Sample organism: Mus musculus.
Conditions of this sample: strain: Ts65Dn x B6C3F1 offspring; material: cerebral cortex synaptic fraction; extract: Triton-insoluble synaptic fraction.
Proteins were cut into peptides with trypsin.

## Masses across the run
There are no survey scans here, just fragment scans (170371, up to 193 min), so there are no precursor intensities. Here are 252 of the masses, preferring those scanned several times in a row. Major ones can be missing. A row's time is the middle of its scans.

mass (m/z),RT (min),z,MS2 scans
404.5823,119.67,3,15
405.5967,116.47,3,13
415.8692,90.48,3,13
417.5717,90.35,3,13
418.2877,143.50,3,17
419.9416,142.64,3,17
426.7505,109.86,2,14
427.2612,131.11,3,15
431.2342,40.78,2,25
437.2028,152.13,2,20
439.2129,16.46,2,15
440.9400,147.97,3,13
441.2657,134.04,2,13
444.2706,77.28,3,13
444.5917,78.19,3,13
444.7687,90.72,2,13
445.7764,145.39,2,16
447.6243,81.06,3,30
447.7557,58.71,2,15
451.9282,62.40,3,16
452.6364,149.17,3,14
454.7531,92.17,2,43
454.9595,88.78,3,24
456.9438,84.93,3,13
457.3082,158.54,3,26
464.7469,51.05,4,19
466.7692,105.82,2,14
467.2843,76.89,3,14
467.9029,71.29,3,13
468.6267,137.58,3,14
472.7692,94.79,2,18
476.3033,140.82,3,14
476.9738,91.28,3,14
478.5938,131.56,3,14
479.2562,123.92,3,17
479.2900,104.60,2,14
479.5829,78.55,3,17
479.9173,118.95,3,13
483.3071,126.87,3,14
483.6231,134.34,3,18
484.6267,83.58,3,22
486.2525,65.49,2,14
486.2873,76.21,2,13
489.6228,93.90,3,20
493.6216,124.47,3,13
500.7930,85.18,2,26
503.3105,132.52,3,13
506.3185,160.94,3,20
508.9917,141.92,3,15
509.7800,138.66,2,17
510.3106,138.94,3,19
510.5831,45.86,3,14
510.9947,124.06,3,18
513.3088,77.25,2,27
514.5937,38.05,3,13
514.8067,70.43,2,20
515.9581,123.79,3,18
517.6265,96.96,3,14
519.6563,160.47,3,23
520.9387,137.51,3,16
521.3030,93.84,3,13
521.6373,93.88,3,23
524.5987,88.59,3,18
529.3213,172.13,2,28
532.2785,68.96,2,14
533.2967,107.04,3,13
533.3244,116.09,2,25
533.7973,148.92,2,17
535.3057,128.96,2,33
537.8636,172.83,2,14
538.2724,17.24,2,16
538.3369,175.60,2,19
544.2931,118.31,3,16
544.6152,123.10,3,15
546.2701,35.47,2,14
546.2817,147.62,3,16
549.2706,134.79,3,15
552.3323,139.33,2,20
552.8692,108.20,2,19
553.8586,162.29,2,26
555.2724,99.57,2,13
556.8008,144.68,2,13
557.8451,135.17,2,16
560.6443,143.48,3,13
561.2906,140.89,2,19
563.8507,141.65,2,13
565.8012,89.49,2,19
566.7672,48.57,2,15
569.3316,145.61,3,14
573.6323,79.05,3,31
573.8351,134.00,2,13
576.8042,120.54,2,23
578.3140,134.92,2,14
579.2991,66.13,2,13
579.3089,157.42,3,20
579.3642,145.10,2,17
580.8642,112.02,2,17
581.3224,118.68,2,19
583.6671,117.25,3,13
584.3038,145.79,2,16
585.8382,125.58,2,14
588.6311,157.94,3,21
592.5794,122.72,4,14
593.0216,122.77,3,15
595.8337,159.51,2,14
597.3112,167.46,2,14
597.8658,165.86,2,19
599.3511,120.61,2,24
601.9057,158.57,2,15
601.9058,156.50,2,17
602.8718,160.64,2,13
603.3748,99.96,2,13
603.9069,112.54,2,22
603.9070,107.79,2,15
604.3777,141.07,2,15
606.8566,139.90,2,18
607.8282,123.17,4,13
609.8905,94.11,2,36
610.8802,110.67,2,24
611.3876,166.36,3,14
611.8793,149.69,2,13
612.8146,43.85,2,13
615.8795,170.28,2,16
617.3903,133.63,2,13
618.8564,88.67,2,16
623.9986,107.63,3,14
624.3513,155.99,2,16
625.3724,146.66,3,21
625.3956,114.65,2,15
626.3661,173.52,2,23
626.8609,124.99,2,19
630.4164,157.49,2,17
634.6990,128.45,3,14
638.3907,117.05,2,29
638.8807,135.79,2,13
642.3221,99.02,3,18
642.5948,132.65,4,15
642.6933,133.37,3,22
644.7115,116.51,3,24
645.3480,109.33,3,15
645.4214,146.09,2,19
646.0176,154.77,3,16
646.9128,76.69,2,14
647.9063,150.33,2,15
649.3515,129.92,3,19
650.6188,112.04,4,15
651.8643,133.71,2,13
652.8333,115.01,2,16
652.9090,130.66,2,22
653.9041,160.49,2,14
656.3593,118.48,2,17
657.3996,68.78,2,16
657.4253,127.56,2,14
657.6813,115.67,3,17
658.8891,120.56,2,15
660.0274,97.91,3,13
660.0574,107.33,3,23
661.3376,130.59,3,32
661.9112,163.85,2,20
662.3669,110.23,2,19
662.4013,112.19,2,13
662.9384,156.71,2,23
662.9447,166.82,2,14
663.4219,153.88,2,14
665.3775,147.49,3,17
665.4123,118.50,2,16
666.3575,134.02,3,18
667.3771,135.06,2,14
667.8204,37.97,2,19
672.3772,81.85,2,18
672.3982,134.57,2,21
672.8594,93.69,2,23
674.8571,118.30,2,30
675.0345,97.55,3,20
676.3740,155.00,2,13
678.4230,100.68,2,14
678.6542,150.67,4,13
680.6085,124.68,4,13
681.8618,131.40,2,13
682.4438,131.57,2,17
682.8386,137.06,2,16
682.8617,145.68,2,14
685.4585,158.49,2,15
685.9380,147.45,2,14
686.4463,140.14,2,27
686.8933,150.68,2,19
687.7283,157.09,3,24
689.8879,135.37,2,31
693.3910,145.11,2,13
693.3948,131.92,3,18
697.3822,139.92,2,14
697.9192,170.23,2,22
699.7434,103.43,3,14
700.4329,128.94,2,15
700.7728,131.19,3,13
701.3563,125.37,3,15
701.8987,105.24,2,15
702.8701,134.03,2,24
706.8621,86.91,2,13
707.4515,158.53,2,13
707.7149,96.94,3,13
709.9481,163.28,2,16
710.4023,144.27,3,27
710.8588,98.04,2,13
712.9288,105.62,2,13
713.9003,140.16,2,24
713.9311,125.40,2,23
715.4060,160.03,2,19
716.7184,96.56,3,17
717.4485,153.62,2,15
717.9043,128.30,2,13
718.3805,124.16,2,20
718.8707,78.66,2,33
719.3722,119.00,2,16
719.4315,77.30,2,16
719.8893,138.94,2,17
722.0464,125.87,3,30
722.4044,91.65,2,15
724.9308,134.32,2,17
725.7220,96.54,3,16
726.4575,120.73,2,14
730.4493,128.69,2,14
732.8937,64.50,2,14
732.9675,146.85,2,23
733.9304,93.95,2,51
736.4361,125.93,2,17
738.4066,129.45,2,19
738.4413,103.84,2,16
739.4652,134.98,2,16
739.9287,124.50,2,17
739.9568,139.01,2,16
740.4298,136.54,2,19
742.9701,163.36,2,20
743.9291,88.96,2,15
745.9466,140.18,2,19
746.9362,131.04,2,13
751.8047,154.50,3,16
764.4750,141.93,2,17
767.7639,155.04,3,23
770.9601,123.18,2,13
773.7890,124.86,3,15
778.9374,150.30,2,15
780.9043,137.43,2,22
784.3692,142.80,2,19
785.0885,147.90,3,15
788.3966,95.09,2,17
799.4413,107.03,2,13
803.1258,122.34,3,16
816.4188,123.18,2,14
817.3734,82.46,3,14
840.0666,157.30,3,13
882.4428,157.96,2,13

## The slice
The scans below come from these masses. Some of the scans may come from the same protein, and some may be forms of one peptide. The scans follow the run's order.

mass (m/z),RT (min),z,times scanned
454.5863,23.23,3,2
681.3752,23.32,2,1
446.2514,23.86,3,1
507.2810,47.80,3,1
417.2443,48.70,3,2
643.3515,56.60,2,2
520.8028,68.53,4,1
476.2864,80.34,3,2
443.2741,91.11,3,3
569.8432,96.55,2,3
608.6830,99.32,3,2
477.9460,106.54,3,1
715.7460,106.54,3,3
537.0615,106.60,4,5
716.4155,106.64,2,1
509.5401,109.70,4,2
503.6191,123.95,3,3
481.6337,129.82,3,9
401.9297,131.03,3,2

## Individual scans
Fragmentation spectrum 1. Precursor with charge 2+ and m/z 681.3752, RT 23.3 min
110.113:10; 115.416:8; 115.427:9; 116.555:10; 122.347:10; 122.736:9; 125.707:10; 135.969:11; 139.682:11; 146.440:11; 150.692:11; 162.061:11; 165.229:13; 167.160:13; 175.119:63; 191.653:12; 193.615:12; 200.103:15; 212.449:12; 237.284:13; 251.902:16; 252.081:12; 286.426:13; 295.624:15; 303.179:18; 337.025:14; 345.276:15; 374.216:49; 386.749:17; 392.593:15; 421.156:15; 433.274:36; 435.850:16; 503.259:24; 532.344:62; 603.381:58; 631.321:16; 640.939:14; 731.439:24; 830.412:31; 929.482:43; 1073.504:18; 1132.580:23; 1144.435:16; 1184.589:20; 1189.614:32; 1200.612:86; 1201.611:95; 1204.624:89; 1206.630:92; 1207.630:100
Leading candidate: [TMTpro]-QVAQQEAQR
Est. probability: 0.99
Ion assignments:
175.119 y1+
303.179 y2+
374.216 y3+
503.259 y4+
631.321 y5+
830.412 y7+
929.482 y8+
433.274 b1+
532.344 b2+
603.381 b3+
731.439 b4+

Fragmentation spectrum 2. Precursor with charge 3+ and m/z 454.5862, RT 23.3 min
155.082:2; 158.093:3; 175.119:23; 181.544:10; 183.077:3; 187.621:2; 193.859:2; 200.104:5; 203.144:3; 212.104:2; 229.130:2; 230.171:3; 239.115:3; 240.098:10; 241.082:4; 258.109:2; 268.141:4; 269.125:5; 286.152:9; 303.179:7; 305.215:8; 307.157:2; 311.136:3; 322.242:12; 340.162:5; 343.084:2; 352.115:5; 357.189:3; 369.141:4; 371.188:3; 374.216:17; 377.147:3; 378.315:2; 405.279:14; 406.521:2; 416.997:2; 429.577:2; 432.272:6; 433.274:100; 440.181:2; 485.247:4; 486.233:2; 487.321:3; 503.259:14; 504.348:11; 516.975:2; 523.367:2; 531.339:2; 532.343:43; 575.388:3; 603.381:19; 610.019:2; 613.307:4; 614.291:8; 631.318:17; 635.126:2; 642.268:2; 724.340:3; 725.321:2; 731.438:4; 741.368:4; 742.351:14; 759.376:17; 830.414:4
Same neutral mass as scan 1, in a different charge state and at about the same time. Recurring here: scan 1's b3+, b4+, y1+, y2+, y3+, y4+, y5+ and y7+.
Leading candidate: [TMTpro]-QVAQQEAQR
Est. probability: 0.99
Ion assignments:
175.119 y1+
303.179 y2+
374.216 y3+
503.259 y4+
631.318 y5+
759.376 y6+
830.414 y7+
433.274 b1+
532.343 b2+
603.381 b3+
731.438 b4+
158.093 y1-NH3+
286.152 y2-NH3+
357.189 y3-NH3+
485.247 y4-H2O+
486.233 y4-NH3+
613.307 y5-H2O+
614.291 y5-NH3+
307.157 y5-H2O++
741.368 y6-H2O+
742.351 y6-NH3+
371.188 y6-H2O++
405.279 a1+
504.348 a2+
575.388 a3+
200.104 int(AQ)
240.098 int(QE-H2O)
258.109 int(QE)
305.215 intact tag

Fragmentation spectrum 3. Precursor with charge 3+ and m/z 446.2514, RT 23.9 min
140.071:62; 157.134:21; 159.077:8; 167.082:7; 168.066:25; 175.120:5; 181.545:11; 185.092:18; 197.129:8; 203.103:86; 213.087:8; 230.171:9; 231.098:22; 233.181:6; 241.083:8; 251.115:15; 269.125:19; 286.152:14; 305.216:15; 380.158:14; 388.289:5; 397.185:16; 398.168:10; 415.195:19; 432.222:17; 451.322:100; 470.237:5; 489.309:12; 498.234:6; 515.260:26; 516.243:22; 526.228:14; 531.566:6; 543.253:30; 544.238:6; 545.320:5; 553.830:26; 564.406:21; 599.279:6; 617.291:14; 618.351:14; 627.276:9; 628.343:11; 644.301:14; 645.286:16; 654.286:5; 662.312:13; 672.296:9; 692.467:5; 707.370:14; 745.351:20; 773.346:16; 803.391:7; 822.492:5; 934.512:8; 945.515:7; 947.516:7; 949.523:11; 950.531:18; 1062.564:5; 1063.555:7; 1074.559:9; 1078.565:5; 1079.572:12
Leading candidate: TEEREQIK[TMTpro]
Est. probability: 0.99
Ion assignments:
451.322 y1+
564.406 y2+
692.467 y3+
489.309 y5++
553.830 y6++
618.351 y7++
231.098 b2+
516.243 b4+
645.286 b5+
773.346 b6+
545.320 y6-NH3++
213.087 b2-H2O+
498.234 b4-H2O+
627.276 b5-H2O+
203.103 a2+
617.291 a5+
745.351 a6+
397.185 int(EER-H2O)
415.195 int(EER)
543.253 int(EREQ)
544.238 int(EERE)
305.216 intact tag

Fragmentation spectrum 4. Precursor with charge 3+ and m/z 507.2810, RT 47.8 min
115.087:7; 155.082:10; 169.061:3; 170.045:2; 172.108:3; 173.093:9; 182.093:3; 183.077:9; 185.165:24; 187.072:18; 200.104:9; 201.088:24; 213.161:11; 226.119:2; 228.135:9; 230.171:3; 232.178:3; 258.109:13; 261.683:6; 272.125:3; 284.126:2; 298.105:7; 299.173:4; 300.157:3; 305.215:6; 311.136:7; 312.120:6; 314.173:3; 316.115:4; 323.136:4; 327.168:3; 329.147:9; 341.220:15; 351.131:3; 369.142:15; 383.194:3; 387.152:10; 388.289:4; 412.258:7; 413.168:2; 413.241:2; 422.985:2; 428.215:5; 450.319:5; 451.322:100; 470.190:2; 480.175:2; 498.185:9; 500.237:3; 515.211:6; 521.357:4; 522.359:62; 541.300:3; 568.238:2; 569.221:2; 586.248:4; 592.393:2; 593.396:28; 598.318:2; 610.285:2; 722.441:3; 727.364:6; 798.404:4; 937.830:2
Leading candidate: IVQAEGEAEAAK[TMTpro]
Est. probability: 0.99
Ion assignments:
451.322 y1+
522.359 y2+
261.683 y2++
593.396 y3+
722.441 y4+
213.161 b2+
341.220 b3+
412.258 b4+
541.300 b5+
598.318 b6+
727.364 b7+
798.404 b8+
185.165 a2+
169.061 int(EG-H2O)
172.108 int(QA-CO)
173.093 int(AE-CO)
183.077 int(AE-H2O)
187.072 int(EG)
200.104 int(QA)
201.088 int(AE)
228.135 int(VQ)
258.109 int(AEG)
272.125 int(AEA)
298.105 int(EGE-H2O)
299.173 int(VQA)
311.136 int(QAE-H2O)
316.115 int(EGE)
329.147 int(QAE)
387.152 int(AEGE)
428.215 int(VQAE)
305.215 intact tag

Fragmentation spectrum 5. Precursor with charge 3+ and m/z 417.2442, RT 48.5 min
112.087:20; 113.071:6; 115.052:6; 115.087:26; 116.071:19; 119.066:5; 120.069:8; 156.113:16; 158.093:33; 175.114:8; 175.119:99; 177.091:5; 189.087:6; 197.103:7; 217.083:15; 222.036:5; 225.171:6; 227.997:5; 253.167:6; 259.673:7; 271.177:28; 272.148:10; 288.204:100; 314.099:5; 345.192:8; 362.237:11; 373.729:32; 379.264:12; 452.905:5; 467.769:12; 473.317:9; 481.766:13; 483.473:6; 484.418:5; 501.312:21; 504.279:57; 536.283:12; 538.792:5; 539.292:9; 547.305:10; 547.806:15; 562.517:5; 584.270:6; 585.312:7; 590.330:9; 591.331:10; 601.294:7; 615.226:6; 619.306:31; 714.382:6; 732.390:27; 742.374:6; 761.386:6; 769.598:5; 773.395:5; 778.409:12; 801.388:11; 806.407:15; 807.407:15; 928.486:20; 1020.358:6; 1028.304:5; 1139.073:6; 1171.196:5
Leading candidate: [TMTpro]-GRLDSELR
Est. probability: 0.99
Ion assignments:
175.119 y1+
288.204 y2+
504.279 y4+
619.306 y5+
732.390 y6+
362.237 b1+
259.673 b2++
373.729 b4++
481.766 b6++
158.093 y1-NH3+
271.177 y2-NH3+
601.294 y5-H2O+
714.382 y6-H2O+
501.312 b2-NH3+
189.087 int(SE-CO)
217.083 int(SE)
112.087 imm R-NH3

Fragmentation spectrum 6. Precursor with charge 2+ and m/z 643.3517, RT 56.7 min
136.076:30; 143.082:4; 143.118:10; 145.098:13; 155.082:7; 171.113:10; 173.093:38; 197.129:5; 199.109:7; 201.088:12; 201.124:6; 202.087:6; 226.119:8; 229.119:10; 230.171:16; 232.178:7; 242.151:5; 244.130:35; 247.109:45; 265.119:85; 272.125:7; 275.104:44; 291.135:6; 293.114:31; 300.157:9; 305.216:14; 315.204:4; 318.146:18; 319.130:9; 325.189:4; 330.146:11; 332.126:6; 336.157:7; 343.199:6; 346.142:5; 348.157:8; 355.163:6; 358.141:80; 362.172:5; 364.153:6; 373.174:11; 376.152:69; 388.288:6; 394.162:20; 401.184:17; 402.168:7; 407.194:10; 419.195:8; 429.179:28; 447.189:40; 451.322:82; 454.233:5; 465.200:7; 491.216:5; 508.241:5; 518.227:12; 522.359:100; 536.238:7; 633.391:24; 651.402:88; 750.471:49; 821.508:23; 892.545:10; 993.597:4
Leading candidate: EYTAAVEAK[TMTpro]
Est. probability: 0.99
Ion assignments:
451.322 y1+
522.359 y2+
651.402 y3+
750.471 y4+
821.508 y5+
892.545 y6+
993.597 y7+
293.114 b2+
394.162 b3+
465.200 b4+
536.238 b5+
633.391 y3-H2O+
275.104 b2-H2O+
376.152 b3-H2O+
447.189 b4-H2O+
518.227 b5-H2O+
265.119 a2+
508.241 a5+
143.082 int(AA)
143.118 int(AV-CO)
145.098 int(TA-CO)
155.082 int(TA-H2O)
171.113 int(AV)
173.093 int(TA)
201.088 int(EA)
201.124 int(VE-CO)
226.119 int(TAA-H2O)
229.119 int(VE)
242.151 int(AAV)
244.130 int(TAA)
300.157 int(AVE)
318.146 int(YTA-H2O)
336.157 int(YTA)
343.199 int(TAAV)
407.194 int(YTAA)
136.076 imm Y
305.216 intact tag

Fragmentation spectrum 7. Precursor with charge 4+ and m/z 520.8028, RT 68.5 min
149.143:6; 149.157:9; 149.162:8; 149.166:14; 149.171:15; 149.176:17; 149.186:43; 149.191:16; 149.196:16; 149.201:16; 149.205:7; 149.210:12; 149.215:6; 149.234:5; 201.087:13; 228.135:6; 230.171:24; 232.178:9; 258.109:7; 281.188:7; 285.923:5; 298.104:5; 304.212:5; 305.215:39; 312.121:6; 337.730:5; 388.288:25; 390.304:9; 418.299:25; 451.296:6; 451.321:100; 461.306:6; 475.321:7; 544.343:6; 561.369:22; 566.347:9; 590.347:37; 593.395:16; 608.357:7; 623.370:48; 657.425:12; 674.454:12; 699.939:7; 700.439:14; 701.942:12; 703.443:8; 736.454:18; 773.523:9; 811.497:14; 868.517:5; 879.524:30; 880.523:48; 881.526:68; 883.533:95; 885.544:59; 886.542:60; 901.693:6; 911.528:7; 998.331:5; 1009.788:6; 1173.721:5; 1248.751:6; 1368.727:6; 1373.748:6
Relative to scan 4, this peptide measures about 560.36 Da heavier. The peaks in common include that scan's y1+ and y3+. Shifted by that mass: scan 4's b2+ to 773.523 (b4+ here).
Leading candidate: QK[TMTpro]IVQAEGEAEAAK[TMTpro]
Est. probability: 0.75
Ion assignments:
451.321 y1+
593.395 y3+
561.369 b2+
281.188 b2++
674.454 b3+
337.730 b3++
773.523 b4+
451.296 b5++
544.343 b2-NH3+
657.425 b3-NH3+
305.215 intact tag

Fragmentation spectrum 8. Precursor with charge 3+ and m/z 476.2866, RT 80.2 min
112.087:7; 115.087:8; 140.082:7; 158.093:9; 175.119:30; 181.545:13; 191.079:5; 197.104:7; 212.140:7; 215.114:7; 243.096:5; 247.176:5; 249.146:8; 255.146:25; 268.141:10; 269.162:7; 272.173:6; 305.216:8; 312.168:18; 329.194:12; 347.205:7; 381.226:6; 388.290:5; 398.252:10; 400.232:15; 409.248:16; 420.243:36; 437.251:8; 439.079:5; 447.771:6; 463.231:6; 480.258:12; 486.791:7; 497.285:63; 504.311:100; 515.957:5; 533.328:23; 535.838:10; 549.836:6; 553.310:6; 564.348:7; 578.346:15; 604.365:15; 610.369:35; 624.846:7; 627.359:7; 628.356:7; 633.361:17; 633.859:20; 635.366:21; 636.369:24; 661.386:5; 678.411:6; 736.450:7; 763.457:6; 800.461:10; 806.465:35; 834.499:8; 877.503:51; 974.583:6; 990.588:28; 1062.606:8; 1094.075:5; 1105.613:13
Leading candidate: [TMTpro]-DLAGRLPAGPR
Est. probability: 0.99
Ion assignments:
175.119 y1+
272.173 y2+
329.194 y3+
400.232 y4+
497.285 y5+
249.146 y5++
610.369 y6+
447.771 y9++
504.311 y10++
420.243 b1+
533.328 b2+
604.365 b3+
661.386 b4+
409.248 b5++
549.836 b8++
578.346 b9++
158.093 y1-NH3+
255.146 y2-NH3+
312.168 y3-NH3+
480.258 y5-NH3+
806.465 y8-NH3+
877.503 y9-NH3+
990.588 y10-NH3+
800.461 b5-NH3+
398.252 int(LAGR)
112.087 imm R-NH3
305.216 intact tag

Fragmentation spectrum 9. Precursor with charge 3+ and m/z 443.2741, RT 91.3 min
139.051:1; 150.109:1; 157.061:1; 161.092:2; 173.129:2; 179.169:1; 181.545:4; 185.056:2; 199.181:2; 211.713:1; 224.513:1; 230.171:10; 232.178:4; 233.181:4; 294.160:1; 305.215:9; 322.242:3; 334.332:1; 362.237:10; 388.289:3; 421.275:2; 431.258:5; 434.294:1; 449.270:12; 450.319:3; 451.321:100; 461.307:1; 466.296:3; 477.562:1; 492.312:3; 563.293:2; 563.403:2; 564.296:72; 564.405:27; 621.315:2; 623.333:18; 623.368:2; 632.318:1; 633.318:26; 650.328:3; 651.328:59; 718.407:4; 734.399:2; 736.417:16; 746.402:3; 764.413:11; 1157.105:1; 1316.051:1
Leading candidate: [TMTpro]-GSDSLIK[TMTpro]
Est. probability: 0.95
Ion assignments:
451.321 y1+
564.405 y2+
362.237 b1+
449.270 b2+
564.296 b3+
651.328 b4+
764.413 b5+
434.294 y1-NH3+
431.258 b2-H2O+
633.318 b4-H2O+
746.402 b5-H2O+
421.275 a2+
623.333 a4+
736.417 a5+
305.215 intact tag

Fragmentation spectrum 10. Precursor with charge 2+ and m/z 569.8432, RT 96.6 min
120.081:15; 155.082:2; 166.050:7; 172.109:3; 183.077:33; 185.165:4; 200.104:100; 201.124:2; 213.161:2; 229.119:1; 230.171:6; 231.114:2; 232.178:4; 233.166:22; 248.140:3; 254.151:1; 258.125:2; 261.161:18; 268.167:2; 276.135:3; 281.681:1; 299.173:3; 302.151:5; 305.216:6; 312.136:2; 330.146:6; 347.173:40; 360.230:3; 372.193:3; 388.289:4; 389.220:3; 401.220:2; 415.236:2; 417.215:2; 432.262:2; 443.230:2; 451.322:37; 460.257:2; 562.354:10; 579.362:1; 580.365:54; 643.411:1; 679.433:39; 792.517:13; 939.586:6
Leading candidate: AQFLVEK[TMTpro]
Est. probability: 0.98
Ion assignments:
451.322 y1+
580.365 y2+
679.433 y3+
792.517 y4+
939.586 y5+
200.104 b2+
347.173 b3+
460.257 b4+
562.354 y2-H2O+
183.077 b2-NH3+
330.146 b3-NH3+
443.230 b4-NH3+
172.109 a2+
432.262 a4+
185.165 int(LV-CO)
201.124 int(VE-CO)
213.161 int(LV)
229.119 int(VE)
233.166 int(FL-CO)
248.140 int(QF-CO)
261.161 int(FL)
276.135 int(QF)
360.230 int(FLV)
389.220 int(QFL)
120.081 imm F
305.216 intact tag

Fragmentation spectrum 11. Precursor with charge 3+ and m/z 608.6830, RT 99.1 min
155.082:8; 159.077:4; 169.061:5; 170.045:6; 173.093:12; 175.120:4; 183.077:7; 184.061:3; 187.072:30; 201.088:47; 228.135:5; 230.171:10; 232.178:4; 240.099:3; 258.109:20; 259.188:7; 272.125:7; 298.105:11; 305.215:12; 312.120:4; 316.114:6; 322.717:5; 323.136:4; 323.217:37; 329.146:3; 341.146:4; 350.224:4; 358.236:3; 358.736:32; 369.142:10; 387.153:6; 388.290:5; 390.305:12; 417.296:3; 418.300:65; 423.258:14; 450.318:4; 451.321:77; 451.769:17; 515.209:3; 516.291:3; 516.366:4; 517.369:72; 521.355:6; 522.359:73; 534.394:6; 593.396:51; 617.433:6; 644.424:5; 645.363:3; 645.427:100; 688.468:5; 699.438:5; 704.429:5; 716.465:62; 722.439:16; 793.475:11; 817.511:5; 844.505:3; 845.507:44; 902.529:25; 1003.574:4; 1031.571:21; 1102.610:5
Relative to scan 4, the neutral mass is about 304.21 Da heavier. Shared peaks include that scan's y1+, y2+, y3+ and y4+. Shifted by that mass: scan 4's b2+ to 517.369, b3+ to 645.427, b4+ to 716.465, b5+ to 845.507, b6+ to 902.529.
Leading candidate: [TMTpro]-IVQAEGEAEAAK[TMTpro]
Est. probability: 0.99
Ion assignments:
451.321 y1+
522.359 y2+
593.396 y3+
722.439 y4+
793.475 y5+
418.300 b1+
517.369 b2+
645.427 b3+
716.465 b4+
845.507 b5+
902.529 b6+
1031.571 b7+
1102.610 b8+
704.429 y4-H2O+
699.438 b4-NH3+
390.305 a1+
617.433 a3+
688.468 a4+
817.511 a5+
1003.574 a7+
159.077 int(EG-CO)
169.061 int(EG-H2O)
173.093 int(AE-CO)
183.077 int(AE-H2O)
187.072 int(EG)
201.088 int(AE)
228.135 int(VQ)
240.099 int(AEG-H2O)
258.109 int(AEG)
272.125 int(AEA)
298.105 int(EGE-H2O)
316.114 int(EGE)
329.146 int(QAE)
387.153 int(AEGE)
305.215 intact tag

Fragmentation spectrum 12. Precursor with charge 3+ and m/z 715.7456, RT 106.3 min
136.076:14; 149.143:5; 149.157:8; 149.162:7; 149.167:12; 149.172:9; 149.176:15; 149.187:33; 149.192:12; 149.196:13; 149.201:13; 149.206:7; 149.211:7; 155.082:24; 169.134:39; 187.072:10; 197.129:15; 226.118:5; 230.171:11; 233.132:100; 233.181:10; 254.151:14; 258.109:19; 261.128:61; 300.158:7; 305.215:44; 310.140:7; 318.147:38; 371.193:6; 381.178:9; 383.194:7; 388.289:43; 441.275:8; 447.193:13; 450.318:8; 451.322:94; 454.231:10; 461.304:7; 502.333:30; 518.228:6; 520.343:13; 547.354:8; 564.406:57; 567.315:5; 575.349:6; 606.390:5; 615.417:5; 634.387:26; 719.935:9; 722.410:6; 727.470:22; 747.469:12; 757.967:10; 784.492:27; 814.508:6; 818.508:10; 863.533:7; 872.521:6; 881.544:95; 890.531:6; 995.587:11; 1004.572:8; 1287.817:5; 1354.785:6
Leading candidate: M[Oxidation]LGEALSK[TMTpro]NPGYIK[TMTpro]
Est. probability: 0.99
Ion assignments:
451.322 y1+
564.406 y2+
727.470 y3+
784.492 y4+
881.544 y5+
441.275 y5++
995.587 y6+
757.967 y8++
814.508 y9++
261.128 b2+
318.147 b3+
447.193 b4+
518.228 b5+
197.129 b2-CH4SO+
254.151 b3-CH4SO+
383.194 b4-CH4SO+
454.231 b5-CH4SO+
567.315 b8-NH3++
233.132 a2+
155.082 int(PG)
187.072 int(GE)
258.109 int(GEA)
300.158 int(LGE)
371.193 int(LGEA)
502.333 int(SK[TMTpro]-H2O)
520.343 int(SK[TMTpro])
547.354 int(K[TMTpro]N)
634.387 int(SK[TMTpro]N)
747.469 int(LSK[TMTpro]N)
136.076 imm Y
305.215 intact tag

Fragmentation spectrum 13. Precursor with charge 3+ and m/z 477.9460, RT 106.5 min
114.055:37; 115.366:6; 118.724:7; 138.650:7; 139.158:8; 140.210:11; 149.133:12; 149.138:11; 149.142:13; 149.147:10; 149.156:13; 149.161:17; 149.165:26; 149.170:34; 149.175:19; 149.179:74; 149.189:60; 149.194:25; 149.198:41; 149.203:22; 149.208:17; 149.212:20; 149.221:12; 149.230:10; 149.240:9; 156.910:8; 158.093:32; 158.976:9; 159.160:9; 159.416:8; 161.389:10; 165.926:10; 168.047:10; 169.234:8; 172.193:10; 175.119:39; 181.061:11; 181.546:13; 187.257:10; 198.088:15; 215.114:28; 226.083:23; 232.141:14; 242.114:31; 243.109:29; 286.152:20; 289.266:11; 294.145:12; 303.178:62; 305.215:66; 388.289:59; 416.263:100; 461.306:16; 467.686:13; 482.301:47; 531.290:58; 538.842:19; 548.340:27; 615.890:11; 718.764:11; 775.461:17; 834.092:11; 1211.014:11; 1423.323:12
Leading candidate: [Acetyl]-AQNLK[TMTpro]DLAGR
Est. probability: 0.99
Ion assignments:
175.119 y1+
232.141 y2+
303.178 y3+
416.263 y4+
531.290 y5+
482.301 y6++
538.842 y7++
114.055 b1+
242.114 b2+
158.093 y1-NH3+
215.114 y2-NH3+
286.152 y3-NH3+
775.461 int(NLK[TMTpro]D)
305.215 intact tag

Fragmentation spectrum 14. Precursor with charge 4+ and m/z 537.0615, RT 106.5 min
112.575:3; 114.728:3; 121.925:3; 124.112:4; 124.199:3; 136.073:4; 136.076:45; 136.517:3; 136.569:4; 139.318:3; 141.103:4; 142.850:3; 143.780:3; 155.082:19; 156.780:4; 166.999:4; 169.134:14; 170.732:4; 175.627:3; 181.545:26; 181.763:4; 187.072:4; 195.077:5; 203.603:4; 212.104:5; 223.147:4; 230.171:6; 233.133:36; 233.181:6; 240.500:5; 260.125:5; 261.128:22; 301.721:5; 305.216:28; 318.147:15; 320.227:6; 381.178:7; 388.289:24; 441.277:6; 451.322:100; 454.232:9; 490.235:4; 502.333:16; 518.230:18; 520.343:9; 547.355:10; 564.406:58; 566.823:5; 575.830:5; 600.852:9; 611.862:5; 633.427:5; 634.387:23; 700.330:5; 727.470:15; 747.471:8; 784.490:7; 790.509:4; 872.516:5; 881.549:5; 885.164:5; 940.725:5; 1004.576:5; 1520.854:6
Same neutral mass as scan 12, at another charge and at about the same time. The peaks in common include scan 12's b3+, b5+, y1+, y2+, y3+, y4+, y5+ and y5++.
Leading candidate: M[Oxidation]LGEALSK[TMTpro]NPGYIK[TMTpro]
Est. probability: 0.99
Ion assignments:
451.322 y1+
564.406 y2+
727.470 y3+
784.490 y4+
881.549 y5+
441.277 y5++
261.128 b2+
318.147 b3+
518.230 b5+
575.830 b8++
454.232 b5-CH4SO+
700.330 b7-H2O+
566.823 b8-H2O++
233.133 a2+
490.235 a5+
155.082 int(PG)
187.072 int(GE)
212.104 int(NP)
502.333 int(SK[TMTpro]-H2O)
520.343 int(SK[TMTpro])
547.355 int(K[TMTpro]N)
633.427 int(LSK[TMTpro])
634.387 int(SK[TMTpro]N)
747.471 int(LSK[TMTpro]N)
136.076 imm Y
305.216 intact tag

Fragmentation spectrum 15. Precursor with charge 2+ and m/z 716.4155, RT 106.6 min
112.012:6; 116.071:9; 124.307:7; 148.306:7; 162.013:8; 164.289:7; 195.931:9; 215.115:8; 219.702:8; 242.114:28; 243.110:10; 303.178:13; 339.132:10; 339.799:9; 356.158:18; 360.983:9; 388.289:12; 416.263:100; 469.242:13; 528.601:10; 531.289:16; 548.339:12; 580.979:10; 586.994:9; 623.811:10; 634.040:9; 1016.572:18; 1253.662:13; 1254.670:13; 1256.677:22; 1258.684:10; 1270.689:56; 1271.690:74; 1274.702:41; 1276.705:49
Same neutral mass as scan 13, in a different charge state and at about the same time. Recurring here: scan 13's b2+, y3+, y4+ and y5+.
Leading candidate: [Acetyl]-AQNLK[TMTpro]DLAGR
Est. probability: 0.99
Ion assignments:
303.178 y3+
416.263 y4+
531.289 y5+
242.114 b2+
356.158 b3+
469.242 b4+
1016.572 b6+
215.115 y2-NH3+
339.132 b3-NH3+

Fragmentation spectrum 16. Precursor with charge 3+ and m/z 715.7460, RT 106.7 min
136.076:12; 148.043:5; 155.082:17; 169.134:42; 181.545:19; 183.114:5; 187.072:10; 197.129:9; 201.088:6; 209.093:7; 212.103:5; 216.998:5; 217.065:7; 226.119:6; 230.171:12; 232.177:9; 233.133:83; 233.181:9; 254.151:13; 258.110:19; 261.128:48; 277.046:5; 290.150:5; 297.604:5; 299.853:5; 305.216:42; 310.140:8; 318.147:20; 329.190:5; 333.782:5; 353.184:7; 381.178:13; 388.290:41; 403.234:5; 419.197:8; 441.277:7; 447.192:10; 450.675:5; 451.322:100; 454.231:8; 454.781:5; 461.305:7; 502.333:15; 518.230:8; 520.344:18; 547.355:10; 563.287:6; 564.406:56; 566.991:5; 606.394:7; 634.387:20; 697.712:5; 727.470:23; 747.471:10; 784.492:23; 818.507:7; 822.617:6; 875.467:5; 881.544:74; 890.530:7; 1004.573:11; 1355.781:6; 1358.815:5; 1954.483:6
Same neutral mass as scan 14, in a different charge state and at about the same time. Shared peaks include that scan's b3+, b5+, y1+, y2+, y3+, y4+, y5+ and y5++.
Leading candidate: M[Oxidation]LGEALSK[TMTpro]NPGYIK[TMTpro]
Est. probability: 0.99
Ion assignments:
451.322 y1+
564.406 y2+
727.470 y3+
784.492 y4+
881.544 y5+
441.277 y5++
261.128 b2+
318.147 b3+
447.192 b4+
518.230 b5+
197.129 b2-CH4SO+
254.151 b3-CH4SO+
454.231 b5-CH4SO+
233.133 a2+
419.197 a4+
155.082 int(PG)
187.072 int(GE)
201.088 int(EA)
212.103 int(NP)
258.110 int(GEA)
502.333 int(SK[TMTpro]-H2O)
520.344 int(SK[TMTpro])
547.355 int(K[TMTpro]N)
634.387 int(SK[TMTpro]N)
747.471 int(LSK[TMTpro]N)
136.076 imm Y
305.216 intact tag

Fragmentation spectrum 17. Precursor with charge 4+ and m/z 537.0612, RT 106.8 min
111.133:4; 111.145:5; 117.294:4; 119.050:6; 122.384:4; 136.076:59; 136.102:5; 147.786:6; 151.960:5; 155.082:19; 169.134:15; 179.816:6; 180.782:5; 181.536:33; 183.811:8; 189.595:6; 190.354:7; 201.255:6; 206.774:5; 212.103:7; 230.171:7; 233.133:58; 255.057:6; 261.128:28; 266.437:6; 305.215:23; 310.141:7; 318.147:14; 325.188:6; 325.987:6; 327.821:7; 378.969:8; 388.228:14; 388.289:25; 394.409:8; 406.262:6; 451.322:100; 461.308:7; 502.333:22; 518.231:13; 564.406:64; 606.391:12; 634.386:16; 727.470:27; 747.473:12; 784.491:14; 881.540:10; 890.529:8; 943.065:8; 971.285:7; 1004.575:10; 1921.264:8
The same neutral mass as scan 16, at another charge and at about the same time. The peaks in common include scan 16's b2+, b3+, b5+, y1+, y2+, y3+, y4+ and y5+.
Leading candidate: M[Oxidation]LGEALSK[TMTpro]NPGYIK[TMTpro]
Est. probability: 0.99
Ion assignments:
451.322 y1+
564.406 y2+
727.470 y3+
784.491 y4+
881.540 y5+
943.065 y12++
261.128 b2+
318.147 b3+
518.231 b5+
233.133 a2+
155.082 int(PG)
212.103 int(NP)
634.386 int(SK[TMTpro]N)
747.473 int(LSK[TMTpro]N)
136.076 imm Y
305.215 intact tag

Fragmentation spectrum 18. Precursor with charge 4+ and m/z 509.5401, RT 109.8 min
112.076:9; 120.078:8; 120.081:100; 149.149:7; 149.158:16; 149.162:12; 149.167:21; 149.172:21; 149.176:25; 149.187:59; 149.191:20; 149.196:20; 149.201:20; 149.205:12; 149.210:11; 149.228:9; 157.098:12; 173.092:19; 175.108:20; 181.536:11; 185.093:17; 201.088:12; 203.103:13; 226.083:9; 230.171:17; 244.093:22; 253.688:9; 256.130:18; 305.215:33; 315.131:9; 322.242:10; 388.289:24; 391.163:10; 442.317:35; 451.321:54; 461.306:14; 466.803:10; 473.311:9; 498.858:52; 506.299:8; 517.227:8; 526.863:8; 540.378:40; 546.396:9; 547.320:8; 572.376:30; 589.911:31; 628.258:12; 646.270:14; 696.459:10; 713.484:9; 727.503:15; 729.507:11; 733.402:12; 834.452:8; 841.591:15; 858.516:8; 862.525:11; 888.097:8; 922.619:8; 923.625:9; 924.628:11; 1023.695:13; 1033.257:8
Leading candidate: TTAENEFVM[Oxidation]LK[TMTpro]K[TMTpro]
Est. probability: 0.99
Ion assignments:
451.321 y1+
442.317 y2++
498.858 y3++
572.376 y4++
203.103 b2+
517.227 b5+
646.270 b6+
540.378 y4-CH4SO++
185.093 b2-H2O+
256.130 b3-H2O+
628.258 b6-H2O+
175.108 a2+
315.131 int(AEN)
391.163 int(NEF)
120.081 imm F
305.215 intact tag

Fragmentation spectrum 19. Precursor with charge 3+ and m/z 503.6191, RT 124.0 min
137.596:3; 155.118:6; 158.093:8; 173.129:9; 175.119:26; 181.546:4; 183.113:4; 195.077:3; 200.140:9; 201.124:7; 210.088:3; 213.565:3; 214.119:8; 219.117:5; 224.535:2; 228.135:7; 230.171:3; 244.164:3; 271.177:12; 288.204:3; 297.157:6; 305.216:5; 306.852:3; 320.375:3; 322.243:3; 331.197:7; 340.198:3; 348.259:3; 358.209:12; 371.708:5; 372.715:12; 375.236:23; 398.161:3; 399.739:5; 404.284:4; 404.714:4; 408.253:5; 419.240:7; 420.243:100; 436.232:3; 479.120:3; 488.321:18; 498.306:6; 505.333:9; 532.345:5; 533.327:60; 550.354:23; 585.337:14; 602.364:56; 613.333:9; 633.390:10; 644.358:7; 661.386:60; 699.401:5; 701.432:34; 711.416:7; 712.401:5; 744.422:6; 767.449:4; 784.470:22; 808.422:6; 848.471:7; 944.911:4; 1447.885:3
Leading candidate: [TMTpro]-DLQM[Oxidation]VNISLR
Est. probability: 0.99
Ion assignments:
175.119 y1+
288.204 y2+
375.236 y3+
488.321 y4+
602.364 y5+
701.432 y6+
848.471 y7+
420.243 b1+
533.327 b2+
661.386 b3+
808.422 b4+
158.093 y1-NH3+
271.177 y2-NH3+
358.209 y3-NH3+
585.337 y5-NH3+
784.470 y7-CH4SO+
644.358 b3-NH3+
744.422 b4-CH4SO+
505.333 a2+
633.390 a3+
173.129 int(IS-CO)
183.113 int(IS-H2O)
200.140 int(NI-CO)
201.124 int(IS)
214.119 int(VN)
228.135 int(NI)
305.216 intact tag

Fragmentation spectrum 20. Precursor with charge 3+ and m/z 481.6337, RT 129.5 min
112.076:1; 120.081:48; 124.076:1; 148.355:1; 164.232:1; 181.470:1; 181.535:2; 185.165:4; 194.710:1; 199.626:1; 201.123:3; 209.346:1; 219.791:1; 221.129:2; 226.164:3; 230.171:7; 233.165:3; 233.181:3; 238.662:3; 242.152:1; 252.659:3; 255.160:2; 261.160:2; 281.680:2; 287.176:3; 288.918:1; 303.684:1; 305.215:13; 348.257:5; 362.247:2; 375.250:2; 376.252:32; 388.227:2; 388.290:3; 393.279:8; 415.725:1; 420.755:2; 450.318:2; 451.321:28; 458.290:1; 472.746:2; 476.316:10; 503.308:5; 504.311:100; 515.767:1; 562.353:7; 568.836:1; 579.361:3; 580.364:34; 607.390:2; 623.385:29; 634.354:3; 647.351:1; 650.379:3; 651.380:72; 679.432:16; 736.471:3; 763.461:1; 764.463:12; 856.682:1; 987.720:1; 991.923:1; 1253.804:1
Compared with scan 10, this peptide measures about 304.21 Da heavier. Shared peaks include scan 10's y1+, y2+ and y3+. Moved by the same mass: scan 10's b2+ to 504.311, b3+ to 651.380, b4+ to 764.463.
Leading candidate: [TMTpro]-AQFLVEK[TMTpro]
Est. probability: 0.99
Ion assignments:
451.321 y1+
226.164 y1++
580.364 y2+
679.432 y3+
376.252 b1+
504.311 b2+
651.380 b3+
764.463 b4+
562.353 y2-H2O+
281.680 y2-H2O++
634.354 b3-NH3+
348.257 a1+
476.316 a2+
623.385 a3+
736.471 a4+
233.165 int(FL-CO)
261.160 int(FL)
120.081 imm F
305.215 intact tag

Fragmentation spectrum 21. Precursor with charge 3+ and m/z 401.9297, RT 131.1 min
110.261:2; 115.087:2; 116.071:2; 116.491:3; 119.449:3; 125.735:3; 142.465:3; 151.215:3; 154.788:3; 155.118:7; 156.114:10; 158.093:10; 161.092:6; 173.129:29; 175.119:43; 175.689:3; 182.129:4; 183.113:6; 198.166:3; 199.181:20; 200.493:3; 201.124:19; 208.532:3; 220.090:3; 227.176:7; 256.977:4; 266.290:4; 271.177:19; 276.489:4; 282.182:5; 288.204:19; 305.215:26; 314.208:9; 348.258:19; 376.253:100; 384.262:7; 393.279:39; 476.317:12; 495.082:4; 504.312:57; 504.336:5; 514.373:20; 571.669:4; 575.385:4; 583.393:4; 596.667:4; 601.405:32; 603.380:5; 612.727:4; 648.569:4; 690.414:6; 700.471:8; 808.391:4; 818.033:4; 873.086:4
Leading candidate: [TMTpro]-AQVSLLIR
Est. probability: 0.99
Ion assignments:
175.119 y1+
288.204 y2+
514.373 y4+
601.405 y5+
700.471 y6+
376.253 b1+
504.312 b2+
603.380 b3+
690.414 b4+
158.093 y1-NH3+
271.177 y2-NH3+
384.262 y3-NH3+
583.393 y5-H2O+
348.258 a1+
476.317 a2+
575.385 a3+
173.129 int(SL-CO)
183.113 int(SL-H2O)
199.181 int(LL-CO)
201.124 int(SL)
227.176 int(LL)
314.208 int(SLL)
305.215 intact tag

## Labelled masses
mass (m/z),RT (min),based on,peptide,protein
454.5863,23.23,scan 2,[TMTpro]-QVAQQEAQR,Phb2
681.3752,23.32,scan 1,[TMTpro]-QVAQQEAQR,Phb2
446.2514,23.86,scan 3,TEEREQIK[TMTpro],"Krt5 (or a close relative), a contaminant"
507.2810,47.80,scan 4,IVQAEGEAEAAK[TMTpro],Phb2
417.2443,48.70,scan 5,[TMTpro]-GRLDSELR,"Krt5 (or a close relative), a contaminant"
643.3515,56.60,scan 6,EYTAAVEAK[TMTpro],Phb2
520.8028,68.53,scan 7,QK[TMTpro]IVQAEGEAEAAK[TMTpro] (uncertain),"Phb2, if the peptide is right"
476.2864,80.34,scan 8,[TMTpro]-DLAGRLPAGPR,Phb2
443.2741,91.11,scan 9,[TMTpro]-GSDSLIK[TMTpro],Phb2
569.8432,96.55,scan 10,AQFLVEK[TMTpro],Phb2
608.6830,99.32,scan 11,[TMTpro]-IVQAEGEAEAAK[TMTpro],Phb2
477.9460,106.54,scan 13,[Acetyl]-AQNLK[TMTpro]DLAGR,Phb2
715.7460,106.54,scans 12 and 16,M[Oxidation]LGEALSK[TMTpro]NPGYIK[TMTpro],Phb2
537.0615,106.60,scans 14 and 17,M[Oxidation]LGEALSK[TMTpro]NPGYIK[TMTpro],Phb2
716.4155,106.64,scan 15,[Acetyl]-AQNLK[TMTpro]DLAGR,Phb2
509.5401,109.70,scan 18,TTAENEFVM[Oxidation]LK[TMTpro]K[TMTpro],"Krt5 (or a close relative), a contaminant"
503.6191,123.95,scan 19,[TMTpro]-DLQM[Oxidation]VNISLR,Phb2
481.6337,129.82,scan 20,[TMTpro]-AQFLVEK[TMTpro],Phb2
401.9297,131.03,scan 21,[TMTpro]-AQVSLLIR,Phb2

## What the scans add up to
- Scans 1, 2, 4, 6, 8, 9, 10, 11, 12, 13, 14, 15, 16, 17, 19, 20 and 21: 10 peptides of Prohibitin-2 (Phb2, O35129). These scans cover residues 2-17, 98-107, 158-165, 192-216, 225-250 and 290-296 of its 299 residues. Scan 7 may belong here too.
- Scans 3, 5 and 18: 3 peptides of Keratin, type II cytoskeletal 5 (Krt5, Q922U2), a common contaminant. These scans cover residues 160-167, 232-239 and 260-271 of its 580 residues. 2 of the peptides could also come from a close relative.